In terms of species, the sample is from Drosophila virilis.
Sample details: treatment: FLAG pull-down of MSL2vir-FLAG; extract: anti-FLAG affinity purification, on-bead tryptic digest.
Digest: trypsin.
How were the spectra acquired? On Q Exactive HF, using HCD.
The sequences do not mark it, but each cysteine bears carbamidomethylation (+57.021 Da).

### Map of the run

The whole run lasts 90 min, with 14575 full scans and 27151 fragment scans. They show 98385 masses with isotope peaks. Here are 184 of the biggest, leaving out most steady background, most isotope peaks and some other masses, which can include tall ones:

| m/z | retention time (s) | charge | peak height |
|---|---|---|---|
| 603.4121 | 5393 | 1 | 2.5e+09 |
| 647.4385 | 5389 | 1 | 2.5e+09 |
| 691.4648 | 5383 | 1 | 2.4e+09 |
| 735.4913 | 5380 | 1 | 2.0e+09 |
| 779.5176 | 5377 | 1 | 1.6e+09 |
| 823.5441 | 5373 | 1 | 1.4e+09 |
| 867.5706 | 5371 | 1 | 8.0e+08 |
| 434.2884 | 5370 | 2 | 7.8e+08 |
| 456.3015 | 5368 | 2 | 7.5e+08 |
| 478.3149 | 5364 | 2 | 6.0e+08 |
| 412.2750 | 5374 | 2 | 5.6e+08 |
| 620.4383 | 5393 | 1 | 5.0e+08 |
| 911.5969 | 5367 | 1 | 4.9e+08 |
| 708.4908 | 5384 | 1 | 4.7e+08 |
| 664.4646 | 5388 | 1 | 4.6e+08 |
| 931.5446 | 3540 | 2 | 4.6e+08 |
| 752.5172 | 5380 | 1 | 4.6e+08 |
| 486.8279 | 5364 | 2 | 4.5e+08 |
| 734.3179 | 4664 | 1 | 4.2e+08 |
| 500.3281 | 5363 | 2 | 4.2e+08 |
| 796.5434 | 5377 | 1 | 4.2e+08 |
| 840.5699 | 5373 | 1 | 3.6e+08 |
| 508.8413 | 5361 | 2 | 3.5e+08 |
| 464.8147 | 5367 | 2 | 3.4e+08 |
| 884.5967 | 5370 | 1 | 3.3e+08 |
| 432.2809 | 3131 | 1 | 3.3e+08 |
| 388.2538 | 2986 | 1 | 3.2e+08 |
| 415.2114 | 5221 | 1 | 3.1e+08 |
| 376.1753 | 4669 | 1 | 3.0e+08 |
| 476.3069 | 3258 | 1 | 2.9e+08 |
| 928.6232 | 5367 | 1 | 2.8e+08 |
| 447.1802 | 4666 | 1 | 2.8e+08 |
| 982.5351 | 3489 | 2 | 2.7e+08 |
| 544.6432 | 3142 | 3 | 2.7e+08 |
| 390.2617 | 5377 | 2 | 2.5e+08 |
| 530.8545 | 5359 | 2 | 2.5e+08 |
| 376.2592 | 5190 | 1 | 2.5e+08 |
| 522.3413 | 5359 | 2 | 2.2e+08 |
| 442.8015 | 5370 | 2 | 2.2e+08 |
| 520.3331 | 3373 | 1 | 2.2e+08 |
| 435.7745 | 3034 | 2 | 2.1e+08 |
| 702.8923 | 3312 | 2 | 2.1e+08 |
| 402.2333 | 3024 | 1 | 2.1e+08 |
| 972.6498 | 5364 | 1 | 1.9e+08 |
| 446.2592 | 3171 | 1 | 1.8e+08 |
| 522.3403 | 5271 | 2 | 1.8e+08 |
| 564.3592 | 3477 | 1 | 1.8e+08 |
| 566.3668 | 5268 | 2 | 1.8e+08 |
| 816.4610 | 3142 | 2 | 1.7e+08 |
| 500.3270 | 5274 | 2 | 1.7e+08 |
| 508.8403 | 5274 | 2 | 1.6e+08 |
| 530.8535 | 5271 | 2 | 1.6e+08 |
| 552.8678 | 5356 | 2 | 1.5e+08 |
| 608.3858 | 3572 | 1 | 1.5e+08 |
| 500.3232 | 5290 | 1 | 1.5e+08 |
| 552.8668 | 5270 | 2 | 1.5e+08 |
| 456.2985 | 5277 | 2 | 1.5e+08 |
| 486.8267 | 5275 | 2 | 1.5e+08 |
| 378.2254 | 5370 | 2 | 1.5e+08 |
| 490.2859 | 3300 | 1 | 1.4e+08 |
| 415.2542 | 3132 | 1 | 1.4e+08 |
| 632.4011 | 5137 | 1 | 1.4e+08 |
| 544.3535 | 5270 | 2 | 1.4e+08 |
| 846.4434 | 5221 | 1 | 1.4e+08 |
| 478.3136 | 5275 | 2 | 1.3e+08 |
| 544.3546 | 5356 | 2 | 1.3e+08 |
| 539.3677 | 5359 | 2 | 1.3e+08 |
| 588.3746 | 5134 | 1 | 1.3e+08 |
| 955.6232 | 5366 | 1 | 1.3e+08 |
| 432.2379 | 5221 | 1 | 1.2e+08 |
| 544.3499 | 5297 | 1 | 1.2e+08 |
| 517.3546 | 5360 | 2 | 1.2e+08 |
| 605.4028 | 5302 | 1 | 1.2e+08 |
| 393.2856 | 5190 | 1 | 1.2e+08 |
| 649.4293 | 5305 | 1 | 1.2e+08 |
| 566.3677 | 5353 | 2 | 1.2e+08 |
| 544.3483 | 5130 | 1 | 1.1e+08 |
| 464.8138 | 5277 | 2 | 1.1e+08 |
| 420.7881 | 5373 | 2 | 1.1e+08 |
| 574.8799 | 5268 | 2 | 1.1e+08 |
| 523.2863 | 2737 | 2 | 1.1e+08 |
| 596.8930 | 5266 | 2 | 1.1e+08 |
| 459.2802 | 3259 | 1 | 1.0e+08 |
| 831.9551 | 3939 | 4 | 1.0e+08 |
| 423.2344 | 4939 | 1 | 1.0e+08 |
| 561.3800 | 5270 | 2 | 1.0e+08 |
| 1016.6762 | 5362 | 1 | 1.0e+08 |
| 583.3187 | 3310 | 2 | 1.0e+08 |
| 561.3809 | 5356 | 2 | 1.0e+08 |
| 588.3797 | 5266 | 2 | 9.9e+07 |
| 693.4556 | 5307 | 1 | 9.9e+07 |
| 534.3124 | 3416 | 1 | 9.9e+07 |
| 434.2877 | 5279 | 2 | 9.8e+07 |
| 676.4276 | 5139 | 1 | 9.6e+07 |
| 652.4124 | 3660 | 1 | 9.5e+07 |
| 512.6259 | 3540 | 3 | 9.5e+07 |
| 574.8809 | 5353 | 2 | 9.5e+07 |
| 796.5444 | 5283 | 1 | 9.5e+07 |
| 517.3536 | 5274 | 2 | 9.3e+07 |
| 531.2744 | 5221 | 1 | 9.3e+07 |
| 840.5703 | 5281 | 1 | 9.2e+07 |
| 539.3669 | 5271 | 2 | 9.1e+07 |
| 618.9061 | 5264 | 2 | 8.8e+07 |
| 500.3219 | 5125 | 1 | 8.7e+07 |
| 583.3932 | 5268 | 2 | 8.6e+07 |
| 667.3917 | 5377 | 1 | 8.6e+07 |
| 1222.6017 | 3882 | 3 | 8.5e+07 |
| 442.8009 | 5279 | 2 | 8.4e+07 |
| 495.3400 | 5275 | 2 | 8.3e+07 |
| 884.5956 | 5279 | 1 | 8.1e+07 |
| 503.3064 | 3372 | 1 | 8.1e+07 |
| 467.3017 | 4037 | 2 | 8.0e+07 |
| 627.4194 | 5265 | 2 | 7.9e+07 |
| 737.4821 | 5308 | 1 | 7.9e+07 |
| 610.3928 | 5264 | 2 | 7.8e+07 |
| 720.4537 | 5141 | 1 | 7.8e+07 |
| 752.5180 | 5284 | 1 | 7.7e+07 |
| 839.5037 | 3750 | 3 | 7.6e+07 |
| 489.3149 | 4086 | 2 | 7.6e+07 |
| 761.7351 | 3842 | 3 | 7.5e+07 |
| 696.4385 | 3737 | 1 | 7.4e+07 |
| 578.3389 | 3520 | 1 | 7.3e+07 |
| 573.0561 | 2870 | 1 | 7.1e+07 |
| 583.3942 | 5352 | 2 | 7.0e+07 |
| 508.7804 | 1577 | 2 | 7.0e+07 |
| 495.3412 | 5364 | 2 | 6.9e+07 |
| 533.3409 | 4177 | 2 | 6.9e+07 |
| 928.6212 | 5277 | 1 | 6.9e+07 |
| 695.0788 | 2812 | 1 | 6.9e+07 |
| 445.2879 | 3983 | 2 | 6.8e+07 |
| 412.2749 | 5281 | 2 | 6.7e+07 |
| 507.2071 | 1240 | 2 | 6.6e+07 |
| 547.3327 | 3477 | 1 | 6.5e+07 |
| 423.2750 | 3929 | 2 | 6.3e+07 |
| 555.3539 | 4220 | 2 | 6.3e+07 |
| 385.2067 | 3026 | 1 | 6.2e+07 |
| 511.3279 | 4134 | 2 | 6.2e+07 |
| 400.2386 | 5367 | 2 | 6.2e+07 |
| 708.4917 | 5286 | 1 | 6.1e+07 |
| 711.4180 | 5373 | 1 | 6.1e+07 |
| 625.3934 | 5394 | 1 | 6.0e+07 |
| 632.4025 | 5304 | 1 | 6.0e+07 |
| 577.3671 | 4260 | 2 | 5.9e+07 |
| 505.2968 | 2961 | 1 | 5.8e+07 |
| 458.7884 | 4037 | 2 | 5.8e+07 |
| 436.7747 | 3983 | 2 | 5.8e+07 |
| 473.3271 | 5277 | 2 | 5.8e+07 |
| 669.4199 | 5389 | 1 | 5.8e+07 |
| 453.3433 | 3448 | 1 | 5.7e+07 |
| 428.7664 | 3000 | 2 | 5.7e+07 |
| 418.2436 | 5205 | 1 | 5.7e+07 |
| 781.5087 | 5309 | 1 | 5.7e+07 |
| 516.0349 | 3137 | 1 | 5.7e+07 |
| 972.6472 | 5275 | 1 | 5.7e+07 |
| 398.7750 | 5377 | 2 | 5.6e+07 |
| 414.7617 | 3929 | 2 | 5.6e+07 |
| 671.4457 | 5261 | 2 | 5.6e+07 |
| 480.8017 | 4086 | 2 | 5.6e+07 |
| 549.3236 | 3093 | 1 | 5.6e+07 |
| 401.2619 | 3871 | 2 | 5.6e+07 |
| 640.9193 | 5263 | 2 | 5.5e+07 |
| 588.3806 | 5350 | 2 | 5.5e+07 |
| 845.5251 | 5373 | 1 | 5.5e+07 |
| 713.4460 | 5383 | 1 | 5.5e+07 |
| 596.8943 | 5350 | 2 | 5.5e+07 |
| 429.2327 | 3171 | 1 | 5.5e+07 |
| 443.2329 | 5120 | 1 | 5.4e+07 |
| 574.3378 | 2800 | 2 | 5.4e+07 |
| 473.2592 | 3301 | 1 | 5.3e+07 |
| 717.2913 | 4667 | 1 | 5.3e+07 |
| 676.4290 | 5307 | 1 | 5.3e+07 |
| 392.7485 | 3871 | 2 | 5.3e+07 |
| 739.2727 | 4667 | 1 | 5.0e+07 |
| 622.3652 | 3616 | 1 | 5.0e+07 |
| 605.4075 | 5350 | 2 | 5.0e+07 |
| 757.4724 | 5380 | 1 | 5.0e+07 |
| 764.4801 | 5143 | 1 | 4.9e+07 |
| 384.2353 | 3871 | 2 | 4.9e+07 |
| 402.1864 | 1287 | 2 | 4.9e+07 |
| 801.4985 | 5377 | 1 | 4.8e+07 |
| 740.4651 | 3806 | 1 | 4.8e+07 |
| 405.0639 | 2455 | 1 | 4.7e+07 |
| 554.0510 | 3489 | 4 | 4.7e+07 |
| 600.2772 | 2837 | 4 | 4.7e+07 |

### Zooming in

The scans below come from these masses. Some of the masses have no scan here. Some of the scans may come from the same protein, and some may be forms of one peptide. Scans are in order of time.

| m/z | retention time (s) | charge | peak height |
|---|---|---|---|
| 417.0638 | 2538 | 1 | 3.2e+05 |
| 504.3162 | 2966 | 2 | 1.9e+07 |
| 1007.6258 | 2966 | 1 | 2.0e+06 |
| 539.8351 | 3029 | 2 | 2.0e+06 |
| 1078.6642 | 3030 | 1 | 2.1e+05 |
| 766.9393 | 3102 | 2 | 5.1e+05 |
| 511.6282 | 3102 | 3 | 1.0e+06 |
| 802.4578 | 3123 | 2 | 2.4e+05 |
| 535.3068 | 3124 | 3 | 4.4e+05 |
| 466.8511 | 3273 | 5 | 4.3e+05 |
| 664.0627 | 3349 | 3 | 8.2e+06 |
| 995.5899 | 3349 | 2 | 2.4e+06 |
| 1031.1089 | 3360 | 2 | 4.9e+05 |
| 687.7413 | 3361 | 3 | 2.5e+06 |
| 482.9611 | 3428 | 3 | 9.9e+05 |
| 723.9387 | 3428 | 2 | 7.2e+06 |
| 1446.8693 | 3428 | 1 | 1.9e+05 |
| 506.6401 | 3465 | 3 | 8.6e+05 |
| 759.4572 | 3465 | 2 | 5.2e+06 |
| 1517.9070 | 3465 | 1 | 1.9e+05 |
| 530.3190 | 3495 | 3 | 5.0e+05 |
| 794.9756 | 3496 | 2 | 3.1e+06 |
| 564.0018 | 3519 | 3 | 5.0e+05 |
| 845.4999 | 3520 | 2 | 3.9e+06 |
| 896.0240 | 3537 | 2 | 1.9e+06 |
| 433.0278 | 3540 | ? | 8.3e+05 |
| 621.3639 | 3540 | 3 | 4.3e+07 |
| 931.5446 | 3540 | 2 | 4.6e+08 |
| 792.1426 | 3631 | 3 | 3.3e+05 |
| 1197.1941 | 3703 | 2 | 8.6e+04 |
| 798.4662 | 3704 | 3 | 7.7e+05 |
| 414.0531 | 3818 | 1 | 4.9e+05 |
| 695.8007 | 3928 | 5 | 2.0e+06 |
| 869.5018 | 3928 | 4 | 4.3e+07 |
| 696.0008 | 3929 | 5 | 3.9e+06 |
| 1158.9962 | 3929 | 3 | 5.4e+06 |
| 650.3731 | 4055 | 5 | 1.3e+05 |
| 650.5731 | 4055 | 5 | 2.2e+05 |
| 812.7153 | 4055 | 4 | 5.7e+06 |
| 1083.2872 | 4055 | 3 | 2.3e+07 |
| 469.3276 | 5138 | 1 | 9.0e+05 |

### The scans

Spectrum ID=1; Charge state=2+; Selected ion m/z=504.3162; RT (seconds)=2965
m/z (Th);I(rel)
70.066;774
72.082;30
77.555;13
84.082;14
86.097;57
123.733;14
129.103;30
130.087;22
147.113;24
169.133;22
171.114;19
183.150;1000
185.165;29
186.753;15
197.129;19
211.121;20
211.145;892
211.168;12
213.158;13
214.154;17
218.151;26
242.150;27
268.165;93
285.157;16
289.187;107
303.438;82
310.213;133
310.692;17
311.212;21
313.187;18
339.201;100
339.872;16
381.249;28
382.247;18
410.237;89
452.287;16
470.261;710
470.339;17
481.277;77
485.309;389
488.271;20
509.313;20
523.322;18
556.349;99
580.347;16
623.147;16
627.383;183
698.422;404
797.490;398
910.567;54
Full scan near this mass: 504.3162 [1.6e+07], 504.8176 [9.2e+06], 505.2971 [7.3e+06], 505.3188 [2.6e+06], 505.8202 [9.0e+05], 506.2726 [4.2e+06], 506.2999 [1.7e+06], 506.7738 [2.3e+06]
Putative IDs: {"PLVAAAPVAAK": "99%"}
Explained peaks: 70.066 is imm(P); 72.082 is imm(V); 84.082 is imm(K-NH3); 86.097 is imm(L/I); 129.103 is y1-H2O; 130.087 is y1-NH3; 147.113 is y1; 169.133 is internal PV-CO; 171.114 is internal VA; 183.150 is a2; 185.165 is internal LV-CO; 197.129 is internal PV; 211.145 is b2; 213.158 is internal LV; 218.151 is y2; 242.150 is internal VAA; 268.165 is internal APV; 289.187 is y3; 310.213 is b3; 313.187 is internal VAAA; 339.201 is internal AAPV; 381.249 is b4; 452.287 is b5; 485.309 is y5; 523.322 is b6; 556.349 is y6; 627.383 is y7; 698.422 is y8; 797.490 is y9; 910.567 is y10

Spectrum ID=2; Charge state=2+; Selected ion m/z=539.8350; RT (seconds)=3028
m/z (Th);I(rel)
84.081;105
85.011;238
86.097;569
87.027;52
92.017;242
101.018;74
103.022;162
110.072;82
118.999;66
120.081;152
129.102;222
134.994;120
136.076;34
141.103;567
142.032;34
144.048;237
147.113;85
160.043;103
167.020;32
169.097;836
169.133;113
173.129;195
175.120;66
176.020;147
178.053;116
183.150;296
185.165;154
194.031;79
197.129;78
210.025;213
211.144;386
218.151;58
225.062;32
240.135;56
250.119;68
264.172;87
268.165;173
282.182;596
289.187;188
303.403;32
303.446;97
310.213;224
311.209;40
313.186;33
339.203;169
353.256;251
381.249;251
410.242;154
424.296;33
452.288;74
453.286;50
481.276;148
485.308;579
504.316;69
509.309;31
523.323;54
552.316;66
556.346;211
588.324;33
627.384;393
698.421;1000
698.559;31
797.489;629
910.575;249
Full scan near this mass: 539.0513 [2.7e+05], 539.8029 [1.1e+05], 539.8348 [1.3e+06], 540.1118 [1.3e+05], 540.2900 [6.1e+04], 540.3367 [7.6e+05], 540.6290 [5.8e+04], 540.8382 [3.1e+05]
Relative to scan 1, this peptide measures about 71.04 Da heavier. Recurring here: that scan's y2, y3, y5, y6, y7, y8, y9 and y10. Shifted by that mass: that scan's b2 to 282.182 (b3 here), b3 to 381.249 (b4 here), b4 to 452.288 (b5 here), b5 to 523.323 (b6 here).
Putative IDs: {"APLVAAAPVAAK": "99%"}
Explained peaks: 84.081 is imm(K-NH3); 86.097 is imm(L/I); 129.102 is y1-H2O; 141.103 is a2; 147.113 is y1; 169.097 is b2; 169.133 is internal PV-CO; 183.150 is internal PL-CO; 197.129 is internal PV; 211.144 is internal PL; 218.151 is y2; 240.135 is internal AAP; 264.172 is b3-H2O; 268.165 is internal APV; 282.182 is b3; 289.187 is y3; 310.213 is internal PLV; 313.186 is internal VAAA; 339.203 is internal AAPV; 353.256 is a4; 381.249 is b4; 424.296 is a5; 452.288 is b5; 485.308 is y5; 504.316 is y11(2+); 523.323 is b6; 556.346 is y6; 627.384 is y7; 698.421 is y8; 797.489 is y9; 910.575 is y10

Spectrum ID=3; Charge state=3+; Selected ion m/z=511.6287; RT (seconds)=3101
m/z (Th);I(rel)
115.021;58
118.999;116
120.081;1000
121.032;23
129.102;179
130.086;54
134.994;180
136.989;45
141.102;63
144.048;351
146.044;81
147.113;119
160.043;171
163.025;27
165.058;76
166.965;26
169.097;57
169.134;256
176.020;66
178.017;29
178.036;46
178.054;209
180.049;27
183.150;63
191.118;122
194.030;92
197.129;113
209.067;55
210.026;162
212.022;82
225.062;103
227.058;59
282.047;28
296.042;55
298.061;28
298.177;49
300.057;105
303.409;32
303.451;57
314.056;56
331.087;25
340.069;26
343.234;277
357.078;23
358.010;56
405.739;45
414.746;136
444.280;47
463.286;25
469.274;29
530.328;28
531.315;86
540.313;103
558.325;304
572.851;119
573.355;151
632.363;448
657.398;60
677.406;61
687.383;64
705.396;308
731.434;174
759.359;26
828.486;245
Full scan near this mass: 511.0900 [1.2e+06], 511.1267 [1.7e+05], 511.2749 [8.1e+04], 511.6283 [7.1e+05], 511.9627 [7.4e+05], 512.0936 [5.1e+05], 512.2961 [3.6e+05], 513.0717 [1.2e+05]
Putative IDs: {"KATVSAFPVTSTPVK": "99%"}
Explained peaks: 120.081 is imm(F); 129.102 is y1-H2O; 130.086 is y1-NH3; 147.113 is y1; 169.134 is internal PV-CO; 197.129 is internal PV; 298.177 is internal PVT; 343.234 is y3; 405.739 is y8-H2O(2+); 414.746 is y8(2+); 444.280 is y4; 469.274 is b5-H2O; 530.328 is a6; 531.315 is y5; 540.313 is b6-H2O; 558.325 is b6; 632.363 is y6; 687.383 is b7-H2O; 705.396 is b7; 731.434 is y7; 828.486 is y8

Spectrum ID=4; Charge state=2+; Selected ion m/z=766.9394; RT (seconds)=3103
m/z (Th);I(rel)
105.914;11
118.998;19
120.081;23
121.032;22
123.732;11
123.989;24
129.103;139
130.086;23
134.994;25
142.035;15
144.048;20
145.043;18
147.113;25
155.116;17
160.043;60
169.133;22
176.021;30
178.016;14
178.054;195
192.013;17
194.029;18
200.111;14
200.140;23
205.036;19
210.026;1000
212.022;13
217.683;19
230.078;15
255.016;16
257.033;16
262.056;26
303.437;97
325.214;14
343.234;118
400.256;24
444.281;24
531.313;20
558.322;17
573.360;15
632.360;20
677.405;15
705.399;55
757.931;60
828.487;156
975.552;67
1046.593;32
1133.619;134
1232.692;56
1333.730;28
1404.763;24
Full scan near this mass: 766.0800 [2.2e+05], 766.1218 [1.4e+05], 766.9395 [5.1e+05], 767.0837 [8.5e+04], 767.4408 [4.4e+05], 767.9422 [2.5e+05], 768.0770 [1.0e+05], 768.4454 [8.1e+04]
Same neutral mass as scan 3, in a different charge state and at about the same time. Recurring here: scan 3's b6, b7, y1, y3, y4, y5, y6 and y8.
Putative IDs: {"KATVSAFPVTSTPVK": "99%"}
Explained peaks: 120.081 is imm(F); 129.103 is y1-H2O; 130.086 is y1-NH3; 147.113 is y1; 200.140 is b2; 343.234 is y3; 400.256 is b4; 444.281 is y4; 531.313 is y5; 558.322 is b6; 632.360 is y6; 705.399 is b7; 757.931 is parent-H2O(2+); 828.487 is y8; 975.552 is y9; 1046.593 is y10; 1133.619 is y11; 1232.692 is y12; 1333.730 is y13; 1404.763 is y14

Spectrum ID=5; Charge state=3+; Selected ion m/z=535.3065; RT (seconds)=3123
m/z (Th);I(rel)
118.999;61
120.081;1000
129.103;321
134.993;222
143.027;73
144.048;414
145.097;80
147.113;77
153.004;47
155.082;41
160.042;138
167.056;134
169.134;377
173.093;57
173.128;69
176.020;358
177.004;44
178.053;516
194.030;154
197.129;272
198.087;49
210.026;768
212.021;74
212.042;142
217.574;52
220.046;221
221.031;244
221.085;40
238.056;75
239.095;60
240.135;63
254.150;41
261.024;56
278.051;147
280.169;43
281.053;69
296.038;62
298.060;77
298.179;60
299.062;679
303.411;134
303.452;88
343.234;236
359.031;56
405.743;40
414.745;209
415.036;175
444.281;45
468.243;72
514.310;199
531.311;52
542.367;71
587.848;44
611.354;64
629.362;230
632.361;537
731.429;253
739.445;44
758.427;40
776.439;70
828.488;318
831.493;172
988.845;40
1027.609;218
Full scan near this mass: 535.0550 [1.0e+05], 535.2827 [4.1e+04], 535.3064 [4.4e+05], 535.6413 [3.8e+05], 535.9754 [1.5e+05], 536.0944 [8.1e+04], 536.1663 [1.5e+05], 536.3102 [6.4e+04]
Relative to scan 3, the neutral mass is about 71.03 Da heavier. The peaks in common include scan 3's y1, y3, y4, y5, y6, y7, y8 and y8(2+). Moved by the same mass: scan 3's b6 to 629.362 (b7 here).
Putative IDs: {"AKATVSAFPVTSTPVK": "99%"}
Explained peaks: 120.081 is imm(F); 129.103 is y1-H2O; 147.113 is y1; 254.150 is b3-NH3; 343.234 is y3; 405.743 is y8-H2O(2+); 414.745 is y8(2+); 444.281 is y4; 531.311 is y5; 611.354 is b7-H2O; 629.362 is b7; 632.361 is y6; 731.429 is y7; 758.427 is b8-H2O; 828.488 is y8

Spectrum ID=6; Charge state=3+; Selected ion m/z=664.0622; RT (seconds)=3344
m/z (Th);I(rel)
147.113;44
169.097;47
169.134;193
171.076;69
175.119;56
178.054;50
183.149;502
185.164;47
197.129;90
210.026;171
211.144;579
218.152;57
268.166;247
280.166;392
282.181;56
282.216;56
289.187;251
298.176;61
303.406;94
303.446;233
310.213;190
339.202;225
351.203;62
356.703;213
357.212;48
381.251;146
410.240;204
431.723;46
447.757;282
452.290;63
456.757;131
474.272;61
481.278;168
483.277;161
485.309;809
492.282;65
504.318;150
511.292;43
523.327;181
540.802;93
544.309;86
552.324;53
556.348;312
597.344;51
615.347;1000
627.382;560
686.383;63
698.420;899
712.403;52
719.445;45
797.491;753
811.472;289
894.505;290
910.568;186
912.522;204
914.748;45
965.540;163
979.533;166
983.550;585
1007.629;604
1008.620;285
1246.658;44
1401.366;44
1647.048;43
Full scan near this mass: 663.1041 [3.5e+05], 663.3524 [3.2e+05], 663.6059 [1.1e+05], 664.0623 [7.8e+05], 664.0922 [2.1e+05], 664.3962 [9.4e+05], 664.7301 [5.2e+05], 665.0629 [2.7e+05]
Relative to scan 2, this peptide measures about 911.51 Da heavier. The peaks in common include scan 2's y3, y5, y6, y7, y8, y9, y10 and y11(2+).
Putative IDs: {"KATTAAAPVTAPLVAAAPVAAK": "99%"}
Explained peaks: 147.113 is y1; 169.097 is internal AP; 169.134 is internal PV-CO; 183.149 is internal PL-CO; 197.129 is internal PV; 211.144 is internal PL; 218.152 is y2; 268.166 is internal APV; 280.166 is internal PVT-H2O; 282.181 is internal APL; 289.187 is y3; 298.176 is internal PVT; 310.213 is internal PLV; 339.202 is internal AAPV; 356.703 is b8(2+); 381.251 is internal APLV; 447.757 is b10-H2O(2+); 452.290 is internal PLVAA; 456.757 is b10(2+); 483.277 is b11-H2O(2+); 485.309 is y5; 492.282 is b11(2+); 504.318 is y11(2+); 523.327 is internal PLVAAA; 540.802 is b12(2+); 544.309 is b6; 556.348 is y6; 597.344 is b13(2+); 615.347 is b7; 627.382 is y7; 698.420 is y8; 712.403 is b8; 797.491 is y9; 811.472 is b9; 894.505 is b10-H2O; 910.568 is y10; 912.522 is b10; 965.540 is b11-H2O; 983.550 is b11; 1007.629 is y11

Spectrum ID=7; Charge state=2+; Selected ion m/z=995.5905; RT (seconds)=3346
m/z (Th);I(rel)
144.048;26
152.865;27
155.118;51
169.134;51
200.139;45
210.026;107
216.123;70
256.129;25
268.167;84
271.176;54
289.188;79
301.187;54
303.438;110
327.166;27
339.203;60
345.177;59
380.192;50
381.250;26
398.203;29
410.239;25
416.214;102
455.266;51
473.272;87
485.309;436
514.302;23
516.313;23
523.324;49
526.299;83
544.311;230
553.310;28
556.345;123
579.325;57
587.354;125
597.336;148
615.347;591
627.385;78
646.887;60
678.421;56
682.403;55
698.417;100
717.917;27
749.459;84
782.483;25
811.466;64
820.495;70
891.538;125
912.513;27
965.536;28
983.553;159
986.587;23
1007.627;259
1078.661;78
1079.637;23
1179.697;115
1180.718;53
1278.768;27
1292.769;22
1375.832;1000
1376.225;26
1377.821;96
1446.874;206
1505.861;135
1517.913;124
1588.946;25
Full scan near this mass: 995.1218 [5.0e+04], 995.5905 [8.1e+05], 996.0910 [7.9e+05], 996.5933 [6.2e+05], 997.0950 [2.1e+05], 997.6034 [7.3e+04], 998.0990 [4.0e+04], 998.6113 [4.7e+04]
Same neutral mass as scan 6, in a different charge state and at about the same time. Recurring here: that scan's b10, b11, y3, y5, y6, y7, y8 and y11.
Putative IDs: {"KATTAAAPVTAPLVAAAPVAAK": "99%"}
Explained peaks: 200.139 is b2; 268.167 is internal APV; 271.176 is y3-H2O; 289.188 is y3; 301.187 is b3; 339.203 is internal AAPV; 345.177 is internal ATTA; 381.250 is internal APLV; 455.266 is b5-H2O; 473.272 is b5; 485.309 is y5; 516.313 is a6; 523.324 is internal PLVAAA; 526.299 is b6-H2O; 544.311 is b6; 556.345 is y6; 587.354 is a7; 597.336 is b7-H2O; 615.347 is b7; 627.385 is y7; 646.887 is b14(2+); 682.403 is b15(2+); 698.417 is y8; 717.917 is b16(2+); 811.466 is b9; 912.513 is b10; 965.536 is b11-H2O; 983.553 is b11; 986.587 is parent-H2O(2+); 1007.627 is y11; 1078.661 is y12; 1179.697 is y13; 1278.768 is y14; 1292.769 is b14; 1375.832 is y15; 1446.874 is y16; 1505.861 is b17; 1517.913 is y17; 1588.946 is y18

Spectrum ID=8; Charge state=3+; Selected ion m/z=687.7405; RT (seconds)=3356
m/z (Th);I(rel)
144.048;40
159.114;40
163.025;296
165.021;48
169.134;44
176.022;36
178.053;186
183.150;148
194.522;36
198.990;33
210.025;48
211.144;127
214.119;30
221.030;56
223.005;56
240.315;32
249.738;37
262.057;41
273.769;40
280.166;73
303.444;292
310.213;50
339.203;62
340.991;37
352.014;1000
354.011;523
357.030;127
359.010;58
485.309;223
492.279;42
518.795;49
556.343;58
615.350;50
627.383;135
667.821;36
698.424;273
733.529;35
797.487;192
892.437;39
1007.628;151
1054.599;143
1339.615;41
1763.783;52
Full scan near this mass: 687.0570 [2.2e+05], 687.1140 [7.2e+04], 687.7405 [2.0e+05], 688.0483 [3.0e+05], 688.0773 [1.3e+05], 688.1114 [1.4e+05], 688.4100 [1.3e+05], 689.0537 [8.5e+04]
Relative to scan 7, this peptide measures about 71.03 Da heavier. Recurring here: that scan's y5, y6, y7, y8 and y11. Moved by the same mass: that scan's b6 to 615.350 (b7 here), b11 to 1054.599 (b12 here).
Putative IDs: {"AKATTAAAPVTAPLVAAAPVAAK": "90%"}
Explained peaks: 214.119 is internal AAA; 310.213 is internal PLV; 339.203 is internal AAPV; 485.309 is y5; 492.279 is b11(2+); 518.795 is b12-H2O(2+); 556.343 is y6; 615.350 is b7; 627.383 is y7; 698.424 is y8; 797.487 is y9; 1007.628 is y11; 1054.599 is b12

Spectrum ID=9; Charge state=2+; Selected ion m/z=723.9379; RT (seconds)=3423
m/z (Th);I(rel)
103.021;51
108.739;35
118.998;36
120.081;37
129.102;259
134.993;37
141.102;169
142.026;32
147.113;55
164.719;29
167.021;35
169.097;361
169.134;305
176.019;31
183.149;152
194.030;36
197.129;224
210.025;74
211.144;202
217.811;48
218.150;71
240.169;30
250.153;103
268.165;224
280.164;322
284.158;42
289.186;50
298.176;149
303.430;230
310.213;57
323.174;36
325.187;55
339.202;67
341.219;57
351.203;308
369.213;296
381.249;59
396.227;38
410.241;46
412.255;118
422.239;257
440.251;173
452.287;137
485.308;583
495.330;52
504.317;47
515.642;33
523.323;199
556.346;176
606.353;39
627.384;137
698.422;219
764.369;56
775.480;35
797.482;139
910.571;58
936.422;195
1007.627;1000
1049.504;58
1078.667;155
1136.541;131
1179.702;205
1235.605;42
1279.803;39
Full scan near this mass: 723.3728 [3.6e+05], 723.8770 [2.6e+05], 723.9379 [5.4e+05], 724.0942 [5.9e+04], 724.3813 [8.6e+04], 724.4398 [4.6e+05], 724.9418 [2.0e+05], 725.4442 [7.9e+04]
Relative to scan 2, the neutral mass is about 368.21 Da heavier. Shared peaks include scan 2's y3, y5, y6, y7, y8, y9, y10 and y11(2+).
Putative IDs: {"APVTAPLVAAAPVAAK": "99%"}
Explained peaks: 129.102 is y1-H2O; 141.102 is a2; 147.113 is y1; 169.097 is b2; 169.134 is internal PV-CO; 183.149 is internal PL-CO; 197.129 is internal PV; 211.144 is internal PL; 218.150 is y2; 240.169 is a3; 250.153 is b3-H2O; 268.165 is b3; 280.164 is internal PVT-H2O; 289.186 is y3; 298.176 is internal PVT; 310.213 is internal PLV; 339.202 is internal AAPV; 341.219 is a4; 351.203 is b4-H2O; 369.213 is b4; 381.249 is internal APLV; 412.255 is a5; 422.239 is b5-H2O; 440.251 is b5; 452.287 is internal PLVAA; 485.308 is y5; 504.317 is y11(2+); 523.323 is internal PLVAAA; 556.346 is y6; 627.384 is y7; 698.422 is y8; 797.482 is y9; 910.571 is y10; 1007.627 is y11; 1078.667 is y12; 1179.702 is y13

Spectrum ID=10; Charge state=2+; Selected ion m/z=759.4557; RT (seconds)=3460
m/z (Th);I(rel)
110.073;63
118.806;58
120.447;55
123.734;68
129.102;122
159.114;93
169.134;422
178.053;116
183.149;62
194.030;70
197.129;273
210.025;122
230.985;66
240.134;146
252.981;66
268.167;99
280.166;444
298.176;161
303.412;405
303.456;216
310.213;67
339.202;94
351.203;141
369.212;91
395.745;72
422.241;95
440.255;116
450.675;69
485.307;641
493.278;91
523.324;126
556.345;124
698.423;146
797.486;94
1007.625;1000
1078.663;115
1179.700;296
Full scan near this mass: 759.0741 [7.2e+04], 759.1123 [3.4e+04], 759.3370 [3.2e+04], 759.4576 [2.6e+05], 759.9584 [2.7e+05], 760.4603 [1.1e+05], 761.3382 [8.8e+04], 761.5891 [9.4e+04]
Compared with scan 9, this peptide measures about 71.04 Da heavier. The peaks in common include that scan's y5, y6, y8, y9, y11, y12 and y13. Shifted by that mass: scan 9's b2 to 240.134 (b3 here), b3 to 339.202 (b4 here), b4 to 440.255 (b5 here).
Putative IDs: {"AAPVTAPLVAAAPVAAK": "99%"}
Explained peaks: 129.102 is y1-H2O; 169.134 is internal PV-CO; 197.129 is internal PV; 240.134 is b3; 268.167 is internal APV; 280.166 is internal PVT-H2O; 298.176 is internal PVT; 310.213 is internal PLV; 339.202 is b4; 369.212 is internal APVT; 422.241 is b5-H2O; 440.255 is b5; 485.307 is y5; 493.278 is b6-H2O; 523.324 is internal PLVAAA; 556.345 is y6; 698.423 is y8; 797.486 is y9; 1007.625 is y11; 1078.663 is y12; 1179.700 is y13

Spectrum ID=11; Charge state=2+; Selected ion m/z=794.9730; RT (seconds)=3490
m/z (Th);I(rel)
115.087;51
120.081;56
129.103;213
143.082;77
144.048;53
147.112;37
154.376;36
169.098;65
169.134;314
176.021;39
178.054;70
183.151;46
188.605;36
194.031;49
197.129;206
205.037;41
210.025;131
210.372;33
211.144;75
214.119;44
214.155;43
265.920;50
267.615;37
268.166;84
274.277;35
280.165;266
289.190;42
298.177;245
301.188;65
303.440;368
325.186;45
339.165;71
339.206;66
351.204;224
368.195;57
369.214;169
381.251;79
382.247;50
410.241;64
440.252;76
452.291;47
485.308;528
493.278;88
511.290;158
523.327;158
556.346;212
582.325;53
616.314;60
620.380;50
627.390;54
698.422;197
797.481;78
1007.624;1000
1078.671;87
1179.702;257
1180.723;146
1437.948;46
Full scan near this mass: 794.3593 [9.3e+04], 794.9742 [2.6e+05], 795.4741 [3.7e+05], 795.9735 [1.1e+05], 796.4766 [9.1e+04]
Compared with scan 10, this peptide measures about 71.03 Da heavier. The peaks in common include that scan's y5, y6, y8, y9, y11, y12 and y13. Moved by the same mass: scan 10's b4 to 410.241 (b5 here), b5 to 511.290 (b6 here).
Putative IDs: {"AAAPVTAPLVAAAPVAAK": "99%"}
Explained peaks: 115.087 is a2; 129.103 is y1-H2O; 143.082 is b2; 147.112 is y1; 169.098 is internal AP; 169.134 is internal PV-CO; 183.151 is internal PL-CO; 197.129 is internal PV; 211.144 is internal PL; 214.119 is b3; 268.166 is internal APV; 280.165 is internal PVT-H2O; 289.190 is y3; 298.177 is internal PVT; 339.206 is internal AAPV; 369.214 is internal APVT; 381.251 is internal APLV; 382.247 is a5; 410.241 is b5; 452.291 is internal PLVAA; 485.308 is y5; 493.278 is b6-H2O; 511.290 is b6; 523.327 is internal PLVAAA; 556.346 is y6; 582.325 is b7; 627.390 is y7; 698.422 is y8; 797.481 is y9; 1007.624 is y11; 1078.671 is y12; 1179.702 is y13

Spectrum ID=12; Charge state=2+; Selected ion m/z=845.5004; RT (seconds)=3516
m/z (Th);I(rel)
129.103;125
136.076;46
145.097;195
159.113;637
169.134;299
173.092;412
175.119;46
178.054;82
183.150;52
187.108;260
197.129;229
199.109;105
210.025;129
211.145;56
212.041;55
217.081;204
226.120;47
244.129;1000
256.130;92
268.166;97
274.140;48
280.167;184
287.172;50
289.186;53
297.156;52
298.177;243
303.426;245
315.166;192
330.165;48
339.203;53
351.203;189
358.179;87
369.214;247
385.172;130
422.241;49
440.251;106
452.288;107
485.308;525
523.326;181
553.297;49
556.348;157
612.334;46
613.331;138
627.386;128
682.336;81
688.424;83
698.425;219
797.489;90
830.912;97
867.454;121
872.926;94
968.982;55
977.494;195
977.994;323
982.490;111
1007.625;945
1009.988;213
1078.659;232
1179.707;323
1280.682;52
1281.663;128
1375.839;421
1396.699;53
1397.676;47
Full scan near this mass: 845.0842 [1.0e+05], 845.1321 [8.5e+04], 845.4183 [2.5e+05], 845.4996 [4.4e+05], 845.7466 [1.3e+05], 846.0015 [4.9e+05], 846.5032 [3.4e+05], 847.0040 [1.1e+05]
Against scan 11, the neutral mass is about 101.05 Da heavier. Shared peaks include that scan's y5, y6, y7, y8, y9, y11, y12 and y13. Shifted by that mass: that scan's b2 to 244.129 (b3 here), b3 to 315.166 (b4 here), b6 to 612.334 (b7 here).
Putative IDs: {"TAAAPVTAPLVAAAPVAAK": "99%"}
Explained peaks: 129.103 is y1-H2O; 145.097 is a2; 169.134 is internal PV-CO; 173.092 is b2; 183.150 is internal PL-CO; 197.129 is internal PV; 211.145 is internal PL; 226.120 is b3-H2O; 244.129 is b3; 268.166 is internal APV; 280.167 is internal PVT-H2O; 287.172 is a4; 289.186 is y3; 297.156 is b4-H2O; 298.177 is internal PVT; 315.166 is b4; 339.203 is internal AAPV; 369.214 is internal APVT; 452.288 is internal PLVAA; 485.308 is y5; 523.326 is internal PLVAAA; 556.348 is y6; 612.334 is b7; 627.386 is y7; 688.424 is y15(2+); 698.425 is y8; 797.489 is y9; 1007.625 is y11; 1078.659 is y12; 1179.707 is y13; 1375.839 is y15

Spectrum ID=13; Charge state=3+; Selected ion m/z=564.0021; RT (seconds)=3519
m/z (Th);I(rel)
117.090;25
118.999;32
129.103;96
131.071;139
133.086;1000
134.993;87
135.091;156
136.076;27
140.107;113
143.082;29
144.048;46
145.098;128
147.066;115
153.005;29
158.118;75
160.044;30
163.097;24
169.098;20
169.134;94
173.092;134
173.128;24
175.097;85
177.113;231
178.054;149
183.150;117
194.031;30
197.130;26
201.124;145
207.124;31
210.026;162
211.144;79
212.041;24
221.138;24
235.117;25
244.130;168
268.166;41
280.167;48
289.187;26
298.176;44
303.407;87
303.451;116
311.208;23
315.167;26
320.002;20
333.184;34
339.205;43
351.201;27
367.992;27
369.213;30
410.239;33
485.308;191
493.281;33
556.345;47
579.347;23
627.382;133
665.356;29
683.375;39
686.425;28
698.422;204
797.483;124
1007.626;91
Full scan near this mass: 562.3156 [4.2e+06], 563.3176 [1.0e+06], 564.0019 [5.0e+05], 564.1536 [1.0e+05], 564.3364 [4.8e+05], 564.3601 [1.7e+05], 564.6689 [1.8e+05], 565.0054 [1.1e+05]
The same neutral mass as scan 12, in a different charge state and at about the same time. Recurring here: that scan's b4, y3, y5, y6, y7, y8, y9 and y11.
Putative IDs: {"TAAAPVTAPLVAAAPVAAK": "99%"}
Explained peaks: 129.103 is y1-H2O; 145.098 is y3(2+); 173.092 is b2; 201.124 is y2-NH3; 244.130 is b3; 268.166 is internal APV; 280.167 is internal PVT-H2O; 289.187 is y3; 298.176 is internal PVT; 315.167 is b4; 339.205 is internal AAPV; 369.213 is internal APVT; 485.308 is y5; 493.281 is b6-H2O; 556.345 is y6; 579.347 is internal PVTAPL; 627.382 is y7; 665.356 is b8-H2O; 683.375 is b8; 698.422 is y8; 797.483 is y9; 1007.626 is y11

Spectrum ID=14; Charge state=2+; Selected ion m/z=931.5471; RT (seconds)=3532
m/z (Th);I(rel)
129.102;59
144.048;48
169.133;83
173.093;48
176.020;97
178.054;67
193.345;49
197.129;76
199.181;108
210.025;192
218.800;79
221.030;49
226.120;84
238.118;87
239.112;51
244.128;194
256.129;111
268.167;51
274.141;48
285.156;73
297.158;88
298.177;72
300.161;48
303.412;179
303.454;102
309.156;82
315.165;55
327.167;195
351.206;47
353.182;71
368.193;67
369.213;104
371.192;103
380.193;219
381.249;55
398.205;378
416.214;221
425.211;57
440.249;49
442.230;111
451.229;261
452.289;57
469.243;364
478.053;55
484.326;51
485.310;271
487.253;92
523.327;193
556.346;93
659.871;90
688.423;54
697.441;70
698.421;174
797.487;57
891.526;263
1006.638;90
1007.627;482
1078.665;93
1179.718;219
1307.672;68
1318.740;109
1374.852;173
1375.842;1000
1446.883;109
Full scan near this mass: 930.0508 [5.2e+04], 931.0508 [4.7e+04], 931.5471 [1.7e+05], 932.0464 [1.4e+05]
Relative to scan 6, this peptide measures about 128.09 Da lighter. The peaks in common include scan 6's y5, y6, y8, y9 and y11. Moved by the same mass: that scan's b6 to 416.214 (b5 here), b7 to 487.253 (b6 here).
Putative IDs: {"ATTAAAPVTAPLVAAAPVAAK": "90%"}
Explained peaks: 129.102 is y1-H2O; 169.133 is internal PV-CO; 173.093 is b2; 197.129 is internal PV; 226.120 is internal TAA-H2O; 244.128 is internal TAA; 256.129 is b3-H2O; 268.167 is internal APV; 274.141 is b3; 298.177 is internal PVT; 315.165 is internal TAAA; 327.167 is b4-H2O; 369.213 is internal APVT; 381.249 is internal APLV; 398.205 is b5-H2O; 416.214 is b5; 452.289 is internal PLVAA; 469.243 is b6-H2O; 485.310 is y5; 487.253 is b6; 523.327 is internal PLVAAA; 556.346 is y6; 688.423 is y15(2+); 698.421 is y8; 797.487 is y9; 1007.627 is y11; 1078.665 is y12; 1179.718 is y13; 1375.842 is y15; 1446.883 is y16

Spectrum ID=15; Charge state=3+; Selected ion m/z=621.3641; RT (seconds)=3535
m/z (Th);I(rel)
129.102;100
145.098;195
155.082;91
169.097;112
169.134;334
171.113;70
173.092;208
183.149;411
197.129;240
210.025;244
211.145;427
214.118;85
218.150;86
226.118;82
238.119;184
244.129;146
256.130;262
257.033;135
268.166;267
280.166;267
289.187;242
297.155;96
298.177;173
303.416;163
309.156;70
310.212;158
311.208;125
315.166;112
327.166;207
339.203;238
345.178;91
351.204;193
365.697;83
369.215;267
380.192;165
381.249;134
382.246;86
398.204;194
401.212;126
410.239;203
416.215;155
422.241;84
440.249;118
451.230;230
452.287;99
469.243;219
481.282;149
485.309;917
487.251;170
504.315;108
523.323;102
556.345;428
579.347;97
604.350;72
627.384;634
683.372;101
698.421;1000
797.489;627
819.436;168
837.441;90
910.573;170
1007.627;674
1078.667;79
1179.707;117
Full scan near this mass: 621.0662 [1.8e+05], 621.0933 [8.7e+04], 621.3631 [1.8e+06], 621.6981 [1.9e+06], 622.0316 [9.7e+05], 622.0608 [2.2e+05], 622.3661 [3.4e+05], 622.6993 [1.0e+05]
The same neutral mass as scan 14, at another charge and at about the same time. The peaks in common include that scan's b6, y5, y6, y8, y9, y11, y12 and y13.
Putative IDs: {"ATTAAAPVTAPLVAAAPVAAK": "99%"}
Explained peaks: 129.102 is y1-H2O; 145.098 is y3(2+); 155.082 is b2-H2O; 169.097 is internal AP; 169.134 is internal PV-CO; 171.113 is internal VA; 173.092 is b2; 183.149 is internal PL-CO; 197.129 is internal PV; 211.145 is internal PL; 214.118 is internal AAA; 218.150 is y2; 226.118 is internal TAA-H2O; 244.129 is internal TAA; 256.130 is b3-H2O; 268.166 is internal APV; 280.166 is internal PVT-H2O; 289.187 is y3; 298.177 is internal PVT; 310.212 is internal PLV; 315.166 is internal TAAA; 327.166 is b4-H2O; 339.203 is internal AAPV; 345.178 is b4; 369.215 is internal APVT; 381.249 is internal APLV; 398.204 is b5-H2O; 416.215 is b5; 452.287 is internal PLVAA; 469.243 is b6-H2O; 485.309 is y5; 487.251 is b6; 504.315 is y11(2+); 523.323 is internal PLVAAA; 556.345 is y6; 579.347 is internal PVTAPL; 627.384 is y7; 683.372 is b8; 698.421 is y8; 797.489 is y9; 837.441 is b10-H2O; 910.573 is y10; 1007.627 is y11; 1078.667 is y12; 1179.707 is y13

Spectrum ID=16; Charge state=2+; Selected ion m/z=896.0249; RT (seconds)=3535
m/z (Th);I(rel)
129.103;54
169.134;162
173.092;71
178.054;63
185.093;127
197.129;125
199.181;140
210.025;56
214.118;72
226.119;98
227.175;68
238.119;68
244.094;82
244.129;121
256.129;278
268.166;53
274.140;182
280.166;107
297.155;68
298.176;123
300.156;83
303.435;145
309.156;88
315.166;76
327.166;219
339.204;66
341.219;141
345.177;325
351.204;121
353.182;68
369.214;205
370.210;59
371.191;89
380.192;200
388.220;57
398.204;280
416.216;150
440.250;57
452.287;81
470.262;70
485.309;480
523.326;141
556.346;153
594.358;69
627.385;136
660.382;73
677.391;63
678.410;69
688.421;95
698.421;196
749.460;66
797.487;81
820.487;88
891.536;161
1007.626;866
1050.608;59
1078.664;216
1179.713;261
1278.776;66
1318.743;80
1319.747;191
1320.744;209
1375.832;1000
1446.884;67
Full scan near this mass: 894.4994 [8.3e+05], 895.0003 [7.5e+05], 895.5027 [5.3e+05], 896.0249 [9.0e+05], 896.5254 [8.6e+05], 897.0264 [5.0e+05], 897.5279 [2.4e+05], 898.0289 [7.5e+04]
Compared with scan 15, the neutral mass is about 71.04 Da lighter. Recurring here: scan 15's y5, y6, y7, y8, y9, y11, y12 and y13. Shifted by that mass: that scan's b4 to 274.140 (b3 here), b5 to 345.177 (b4 here), b6 to 416.216 (b5 here).
Putative IDs: {"TTAAAPVTAPLVAAAPVAAK": "99%"}
Explained peaks: 129.103 is y1-H2O; 169.134 is internal PV-CO; 173.092 is internal TA; 185.093 is b2-H2O; 197.129 is internal PV; 214.118 is internal AAA; 226.119 is internal TAA-H2O; 244.129 is internal TAA; 256.129 is b3-H2O; 268.166 is internal APV; 274.140 is b3; 280.166 is internal PVT-H2O; 298.176 is internal PVT; 315.166 is internal TAAA; 327.166 is b4-H2O; 339.204 is internal AAPV; 345.177 is b4; 369.214 is internal APVT; 388.220 is a5; 398.204 is b5-H2O; 416.216 is b5; 452.287 is internal PLVAA; 485.309 is y5; 523.326 is internal PLVAAA; 556.346 is y6; 627.385 is y7; 688.421 is y15(2+); 698.421 is y8; 797.487 is y9; 1007.626 is y11; 1078.664 is y12; 1179.713 is y13; 1278.776 is y14; 1375.832 is y15

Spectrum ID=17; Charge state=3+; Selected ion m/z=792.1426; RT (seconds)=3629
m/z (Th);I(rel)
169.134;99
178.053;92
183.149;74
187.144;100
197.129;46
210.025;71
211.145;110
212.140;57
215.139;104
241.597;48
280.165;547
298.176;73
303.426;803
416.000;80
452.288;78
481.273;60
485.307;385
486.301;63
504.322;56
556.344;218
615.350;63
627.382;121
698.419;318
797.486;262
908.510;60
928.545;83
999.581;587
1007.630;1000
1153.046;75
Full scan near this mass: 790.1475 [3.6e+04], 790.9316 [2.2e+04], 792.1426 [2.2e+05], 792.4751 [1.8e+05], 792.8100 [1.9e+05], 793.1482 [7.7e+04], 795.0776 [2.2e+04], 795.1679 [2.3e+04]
Relative to scan 8, this peptide measures about 313.21 Da heavier. Recurring here: that scan's y5, y6, y7, y8, y9 and y11. Moved by the same mass: that scan's b7 to 928.545 (b10 here).
Putative IDs: {"TLVAKATTAAAPVTAPLVAAAPVAAK": "90%"}
Explained peaks: 183.149 is internal PL-CO; 187.144 is a2; 197.129 is b2-H2O; 211.145 is internal PL; 215.139 is b2; 280.165 is internal PVT-H2O; 298.176 is internal PVT; 452.288 is internal PLVAA; 485.307 is y5; 556.344 is y6; 627.382 is y7; 698.419 is y8; 797.486 is y9; 928.545 is b10; 999.581 is b11; 1007.630 is y11

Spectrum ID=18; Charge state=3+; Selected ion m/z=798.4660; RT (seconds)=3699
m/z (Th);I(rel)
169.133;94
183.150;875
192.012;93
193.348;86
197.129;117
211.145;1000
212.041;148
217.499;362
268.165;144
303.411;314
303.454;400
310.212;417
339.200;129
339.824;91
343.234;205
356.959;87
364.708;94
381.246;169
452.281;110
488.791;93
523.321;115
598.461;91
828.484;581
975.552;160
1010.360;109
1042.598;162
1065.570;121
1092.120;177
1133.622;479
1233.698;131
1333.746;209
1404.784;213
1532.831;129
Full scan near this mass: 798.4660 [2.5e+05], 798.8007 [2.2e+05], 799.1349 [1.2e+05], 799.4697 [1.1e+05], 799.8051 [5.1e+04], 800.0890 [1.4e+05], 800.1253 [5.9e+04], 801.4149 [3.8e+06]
Against scan 4, the neutral mass is about 860.51 Da heavier. Shared peaks include that scan's y3, y8, y9, y11, y13 and y14.
Putative IDs: {"PLVAAAPVAAKATVSAFPVTSTPVK": "90%"}
Explained peaks: 169.133 is internal PV-CO; 183.150 is a2; 197.129 is internal PV; 211.145 is b2; 268.165 is internal APV; 310.212 is b3; 339.200 is internal AAPV; 343.234 is y3; 381.246 is b4; 452.281 is b5; 523.321 is b6; 828.484 is y8; 975.552 is y9; 1042.598 is y22(2+); 1092.120 is y23(2+); 1133.622 is y11; 1333.746 is y13; 1404.784 is y14

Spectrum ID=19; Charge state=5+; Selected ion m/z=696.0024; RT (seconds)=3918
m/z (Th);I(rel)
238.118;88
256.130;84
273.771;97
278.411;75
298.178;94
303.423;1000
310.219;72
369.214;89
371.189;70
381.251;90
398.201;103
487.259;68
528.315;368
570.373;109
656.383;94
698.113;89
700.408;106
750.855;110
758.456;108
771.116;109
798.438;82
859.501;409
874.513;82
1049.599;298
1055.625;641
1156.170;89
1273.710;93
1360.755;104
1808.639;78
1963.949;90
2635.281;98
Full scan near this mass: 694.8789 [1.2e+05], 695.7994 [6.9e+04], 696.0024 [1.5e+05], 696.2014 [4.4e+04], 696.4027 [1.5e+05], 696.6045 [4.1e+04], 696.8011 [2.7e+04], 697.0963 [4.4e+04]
Putative IDs: {"ATTAAAPVTAPLVAAAPVAAKATVSAFPVTSTPVKAR selected as M+1": "90%"}
Explained peaks: 256.130 is b3-H2O; 298.178 is internal PVT; 369.214 is internal APVT; 381.251 is internal APLV; 398.201 is b5-H2O; 487.259 is b6; 528.315 is y10(2+); 570.373 is y5; 758.456 is y7; 771.116 is y24(3+); 859.501 is y8; 1049.599 is y21(2+); 1055.625 is y10; 1156.170 is y24(2+); 1273.710 is y12; 1360.755 is y13

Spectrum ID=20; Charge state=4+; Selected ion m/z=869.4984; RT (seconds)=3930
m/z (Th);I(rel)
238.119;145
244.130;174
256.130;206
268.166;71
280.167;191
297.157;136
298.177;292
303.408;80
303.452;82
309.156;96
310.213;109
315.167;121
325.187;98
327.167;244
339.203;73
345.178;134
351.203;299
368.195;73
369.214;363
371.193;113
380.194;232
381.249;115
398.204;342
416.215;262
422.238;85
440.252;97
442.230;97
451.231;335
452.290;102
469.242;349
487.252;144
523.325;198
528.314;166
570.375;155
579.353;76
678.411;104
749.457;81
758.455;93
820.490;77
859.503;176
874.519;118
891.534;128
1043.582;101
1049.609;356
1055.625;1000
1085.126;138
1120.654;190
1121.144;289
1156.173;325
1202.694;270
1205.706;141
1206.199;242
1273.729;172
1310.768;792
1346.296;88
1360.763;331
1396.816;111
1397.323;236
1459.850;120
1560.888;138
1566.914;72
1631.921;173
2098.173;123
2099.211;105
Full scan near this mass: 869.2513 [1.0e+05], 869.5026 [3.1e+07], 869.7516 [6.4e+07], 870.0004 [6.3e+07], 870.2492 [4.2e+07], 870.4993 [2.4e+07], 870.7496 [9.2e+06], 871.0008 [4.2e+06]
Compared with scan 15, this peptide measures about 1612.89 Da heavier. Shared peaks include scan 15's b4, b5 and b6. Shifted by that mass, divided by the ion's charge: that scan's y11(2+) to 1310.768 (y27(2+) here).
Putative IDs: {"ATTAAAPVTAPLVAAAPVAAKATVSAFPVTSTPVKAR": "99%"}
Explained peaks: 244.130 is internal TAA; 256.130 is b3-H2O; 268.166 is internal APV; 280.167 is internal PVT-H2O; 298.177 is internal PVT; 310.213 is internal PLV; 315.167 is internal TAAA; 327.167 is b4-H2O; 339.203 is internal AAPV; 345.178 is b4; 369.214 is internal APVT; 381.249 is internal APLV; 398.204 is b5-H2O; 416.215 is b5; 452.290 is internal PLVAA; 469.242 is b6-H2O; 487.252 is b6; 523.325 is internal PLVAAA; 528.314 is y10(2+); 570.375 is y5; 579.353 is internal PVTAPL; 758.455 is y7; 859.503 is y8; 1049.609 is y21(2+); 1055.625 is y10; 1085.126 is y22(2+); 1120.654 is y23(2+); 1156.173 is y24(2+); 1202.694 is y11; 1205.706 is y25(2+); 1206.199 is y25(2+) isotope; 1273.729 is y12; 1310.768 is y27(2+); 1346.296 is y28(2+); 1360.763 is y13; 1396.816 is y29(2+); 1397.323 is y29(2+) isotope; 1459.850 is y14; 1560.888 is y15; 1631.921 is y16

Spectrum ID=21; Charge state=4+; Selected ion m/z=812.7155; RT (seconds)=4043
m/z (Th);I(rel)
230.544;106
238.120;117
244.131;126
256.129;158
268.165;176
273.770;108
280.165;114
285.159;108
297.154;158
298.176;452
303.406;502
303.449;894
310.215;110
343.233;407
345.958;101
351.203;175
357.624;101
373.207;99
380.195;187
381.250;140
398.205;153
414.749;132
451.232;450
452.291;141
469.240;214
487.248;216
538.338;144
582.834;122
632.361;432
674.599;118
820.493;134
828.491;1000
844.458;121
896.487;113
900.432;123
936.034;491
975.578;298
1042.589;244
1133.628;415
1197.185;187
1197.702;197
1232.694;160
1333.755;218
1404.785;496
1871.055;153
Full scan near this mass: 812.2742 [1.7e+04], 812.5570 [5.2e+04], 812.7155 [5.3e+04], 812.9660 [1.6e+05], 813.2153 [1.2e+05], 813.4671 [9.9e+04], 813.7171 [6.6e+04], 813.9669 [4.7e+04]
Against scan 20, the neutral mass is about 227.13 Da lighter. Shared peaks include scan 20's b6. Moved by the same mass, divided by the ion's charge: that scan's y8 to 632.361 (y6 here), y10 to 828.491 (y8 here), y10(2+) to 414.749 (y8(2+) here), y13 to 1133.628 (y11 here), y14 to 1232.694 (y12 here).
Putative IDs: {"ATTAAAPVTAPLVAAAPVAAKATVSAFPVTSTPVK": "90%"}
Explained peaks: 244.131 is internal TAA; 256.129 is b3-H2O; 268.165 is internal APV; 280.165 is internal PVT-H2O; 298.176 is internal PVT; 310.215 is internal PLV; 343.233 is y3; 381.250 is internal APLV; 398.205 is b5-H2O; 414.749 is y8(2+); 469.240 is b6-H2O; 487.248 is b6; 538.338 is internal PVAAKA; 632.361 is y6; 828.491 is y8; 936.034 is y19(2+); 1042.589 is y22(2+); 1133.628 is y11; 1197.185 is y25(2+); 1232.694 is y12; 1333.755 is y13; 1404.785 is y14; 1871.055 is y19

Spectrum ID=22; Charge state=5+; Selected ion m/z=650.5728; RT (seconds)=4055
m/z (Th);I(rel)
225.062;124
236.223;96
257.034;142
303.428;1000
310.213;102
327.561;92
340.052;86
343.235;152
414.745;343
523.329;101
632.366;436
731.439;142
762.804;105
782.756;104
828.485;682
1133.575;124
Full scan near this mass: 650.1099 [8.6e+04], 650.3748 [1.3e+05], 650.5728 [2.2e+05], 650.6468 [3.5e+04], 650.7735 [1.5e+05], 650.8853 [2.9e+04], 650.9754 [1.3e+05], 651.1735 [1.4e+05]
Putative IDs: {"ATTAAAPVTAPLVAAAPVAAKATVSAFPVTSTPVK selected as M+1": "60%"}
Explained peaks: 310.213 is internal PLV; 343.235 is y3; 414.745 is y8(2+); 523.329 is internal PLVAAA; 632.366 is y6; 731.439 is y7; 828.485 is y8

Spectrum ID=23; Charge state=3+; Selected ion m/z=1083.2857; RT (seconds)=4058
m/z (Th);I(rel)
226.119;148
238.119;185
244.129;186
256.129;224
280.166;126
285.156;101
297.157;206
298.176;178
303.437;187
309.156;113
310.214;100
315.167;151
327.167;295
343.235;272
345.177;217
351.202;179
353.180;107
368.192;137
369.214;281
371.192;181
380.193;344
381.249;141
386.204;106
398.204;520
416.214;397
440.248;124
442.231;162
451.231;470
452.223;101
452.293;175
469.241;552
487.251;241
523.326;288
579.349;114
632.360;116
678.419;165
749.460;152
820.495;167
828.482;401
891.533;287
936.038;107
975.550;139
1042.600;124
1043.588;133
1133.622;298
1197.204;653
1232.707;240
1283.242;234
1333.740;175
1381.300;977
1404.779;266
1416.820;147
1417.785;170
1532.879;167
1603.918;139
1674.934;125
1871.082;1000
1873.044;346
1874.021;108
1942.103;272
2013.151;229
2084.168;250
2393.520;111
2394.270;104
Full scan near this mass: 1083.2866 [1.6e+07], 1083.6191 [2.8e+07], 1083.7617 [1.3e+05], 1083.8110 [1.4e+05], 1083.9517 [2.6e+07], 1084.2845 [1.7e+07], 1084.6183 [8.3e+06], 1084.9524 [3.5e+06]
Same neutral mass as scan 21, in a different charge state and at about the same time. The peaks in common include that scan's y11, y12, y13, y14, y19, y19(2+), y22(2+) and y25(2+).
Putative IDs: {"ATTAAAPVTAPLVAAAPVAAKATVSAFPVTSTPVK": "98%"}
Explained peaks: 226.119 is internal TAA-H2O; 244.129 is internal TAA; 256.129 is b3-H2O; 280.166 is internal PVT-H2O; 298.176 is internal PVT; 310.214 is internal PLV; 315.167 is internal TAAA; 327.167 is b4-H2O; 343.235 is y3; 345.177 is b4; 369.214 is internal APVT; 381.249 is internal APLV; 398.204 is b5-H2O; 416.214 is b5; 469.241 is b6-H2O; 487.251 is b6; 523.326 is internal PLVAAA; 579.349 is internal PVTAPL; 632.360 is y6; 828.482 is y8; 936.038 is y19(2+); 975.550 is y9; 1042.600 is y22(2+); 1133.622 is y11; 1197.204 is y25(2+); 1232.707 is y12; 1283.242 is y27(2+); 1333.740 is y13; 1381.300 is y29(2+); 1404.779 is y14; 1416.820 is y30(2+); 1532.879 is y15; 1603.918 is y16; 1674.934 is y17; 1871.082 is y19; 1942.103 is y20; 2013.151 is y21; 2084.168 is y22

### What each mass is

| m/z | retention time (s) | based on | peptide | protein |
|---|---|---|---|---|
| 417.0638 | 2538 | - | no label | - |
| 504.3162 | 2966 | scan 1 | PLVAAAPVAAK | Dvir\msl-2 |
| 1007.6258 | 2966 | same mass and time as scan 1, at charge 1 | PLVAAAPVAAK | Dvir\msl-2 |
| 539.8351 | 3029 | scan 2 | APLVAAAPVAAK | Dvir\msl-2 |
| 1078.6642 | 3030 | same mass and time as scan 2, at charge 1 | APLVAAAPVAAK | Dvir\msl-2 |
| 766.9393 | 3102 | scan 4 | KATVSAFPVTSTPVK | Dvir\msl-2 |
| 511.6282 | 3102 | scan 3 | KATVSAFPVTSTPVK | Dvir\msl-2 |
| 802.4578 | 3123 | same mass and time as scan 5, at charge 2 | AKATVSAFPVTSTPVK | Dvir\msl-2 |
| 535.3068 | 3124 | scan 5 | AKATVSAFPVTSTPVK | Dvir\msl-2 |
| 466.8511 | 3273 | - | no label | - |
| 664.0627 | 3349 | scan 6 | KATTAAAPVTAPLVAAAPVAAK | Dvir\msl-2 |
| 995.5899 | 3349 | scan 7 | KATTAAAPVTAPLVAAAPVAAK | Dvir\msl-2 |
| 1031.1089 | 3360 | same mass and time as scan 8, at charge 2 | AKATTAAAPVTAPLVAAAPVAAK | Dvir\msl-2 |
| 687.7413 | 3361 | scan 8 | AKATTAAAPVTAPLVAAAPVAAK | Dvir\msl-2 |
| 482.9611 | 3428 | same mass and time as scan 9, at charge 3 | APVTAPLVAAAPVAAK | Dvir\msl-2 |
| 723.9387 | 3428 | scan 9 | APVTAPLVAAAPVAAK | Dvir\msl-2 |
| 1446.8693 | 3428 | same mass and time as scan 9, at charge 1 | APVTAPLVAAAPVAAK | Dvir\msl-2 |
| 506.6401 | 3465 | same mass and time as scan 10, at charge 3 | AAPVTAPLVAAAPVAAK | Dvir\msl-2 |
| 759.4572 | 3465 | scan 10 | AAPVTAPLVAAAPVAAK | Dvir\msl-2 |
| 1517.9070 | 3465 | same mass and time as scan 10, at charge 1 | AAPVTAPLVAAAPVAAK | Dvir\msl-2 |
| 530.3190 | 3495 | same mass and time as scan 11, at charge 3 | AAAPVTAPLVAAAPVAAK | Dvir\msl-2 |
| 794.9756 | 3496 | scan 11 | AAAPVTAPLVAAAPVAAK | Dvir\msl-2 |
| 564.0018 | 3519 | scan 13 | TAAAPVTAPLVAAAPVAAK | Dvir\msl-2 |
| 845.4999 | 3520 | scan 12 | TAAAPVTAPLVAAAPVAAK | Dvir\msl-2 |
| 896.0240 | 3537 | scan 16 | TTAAAPVTAPLVAAAPVAAK | Dvir\msl-2 |
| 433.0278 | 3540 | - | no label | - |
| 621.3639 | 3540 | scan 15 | ATTAAAPVTAPLVAAAPVAAK | Dvir\msl-2 |
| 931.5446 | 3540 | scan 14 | ATTAAAPVTAPLVAAAPVAAK | Dvir\msl-2 |
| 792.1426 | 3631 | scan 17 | TLVAKATTAAAPVTAPLVAAAPVAAK | Dvir\msl-2 |
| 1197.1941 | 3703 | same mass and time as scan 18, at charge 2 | PLVAAAPVAAKATVSAFPVTSTPVK | Dvir\msl-2 |
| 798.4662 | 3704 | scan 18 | PLVAAAPVAAKATVSAFPVTSTPVK | Dvir\msl-2 |
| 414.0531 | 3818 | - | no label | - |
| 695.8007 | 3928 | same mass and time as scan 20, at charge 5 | ATTAAAPVTAPLVAAAPVAAKATVSAFPVTSTPVKAR | Dvir\msl-2 |
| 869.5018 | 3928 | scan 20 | ATTAAAPVTAPLVAAAPVAAKATVSAFPVTSTPVKAR | Dvir\msl-2 |
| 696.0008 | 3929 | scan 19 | ATTAAAPVTAPLVAAAPVAAKATVSAFPVTSTPVKAR selected as M+1 | Dvir\msl-2 |
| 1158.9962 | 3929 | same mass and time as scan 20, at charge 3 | ATTAAAPVTAPLVAAAPVAAKATVSAFPVTSTPVKAR | Dvir\msl-2 |
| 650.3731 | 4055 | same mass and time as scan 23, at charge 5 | ATTAAAPVTAPLVAAAPVAAKATVSAFPVTSTPVK | Dvir\msl-2 |
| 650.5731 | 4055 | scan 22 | ATTAAAPVTAPLVAAAPVAAKATVSAFPVTSTPVK selected as M+1 (uncertain) | Dvir\msl-2, if the peptide is right |
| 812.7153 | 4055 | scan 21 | ATTAAAPVTAPLVAAAPVAAKATVSAFPVTSTPVK | Dvir\msl-2 |
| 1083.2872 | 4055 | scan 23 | ATTAAAPVTAPLVAAAPVAAKATVSAFPVTSTPVK | Dvir\msl-2 |
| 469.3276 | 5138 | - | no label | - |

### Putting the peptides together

- Scans 1, 2, 3, 4, 5, 6, 7, 8, 9, 10, 11, 12, 13, 14, 15, 16, 17, 18, 19, 20, 21 and 23: 16 peptides of Msl-2, isoform A (Dvir\msl-2, B4LSG7). These scans cover residues 460-501 of its 812 residues. Scan 22 may belong here too.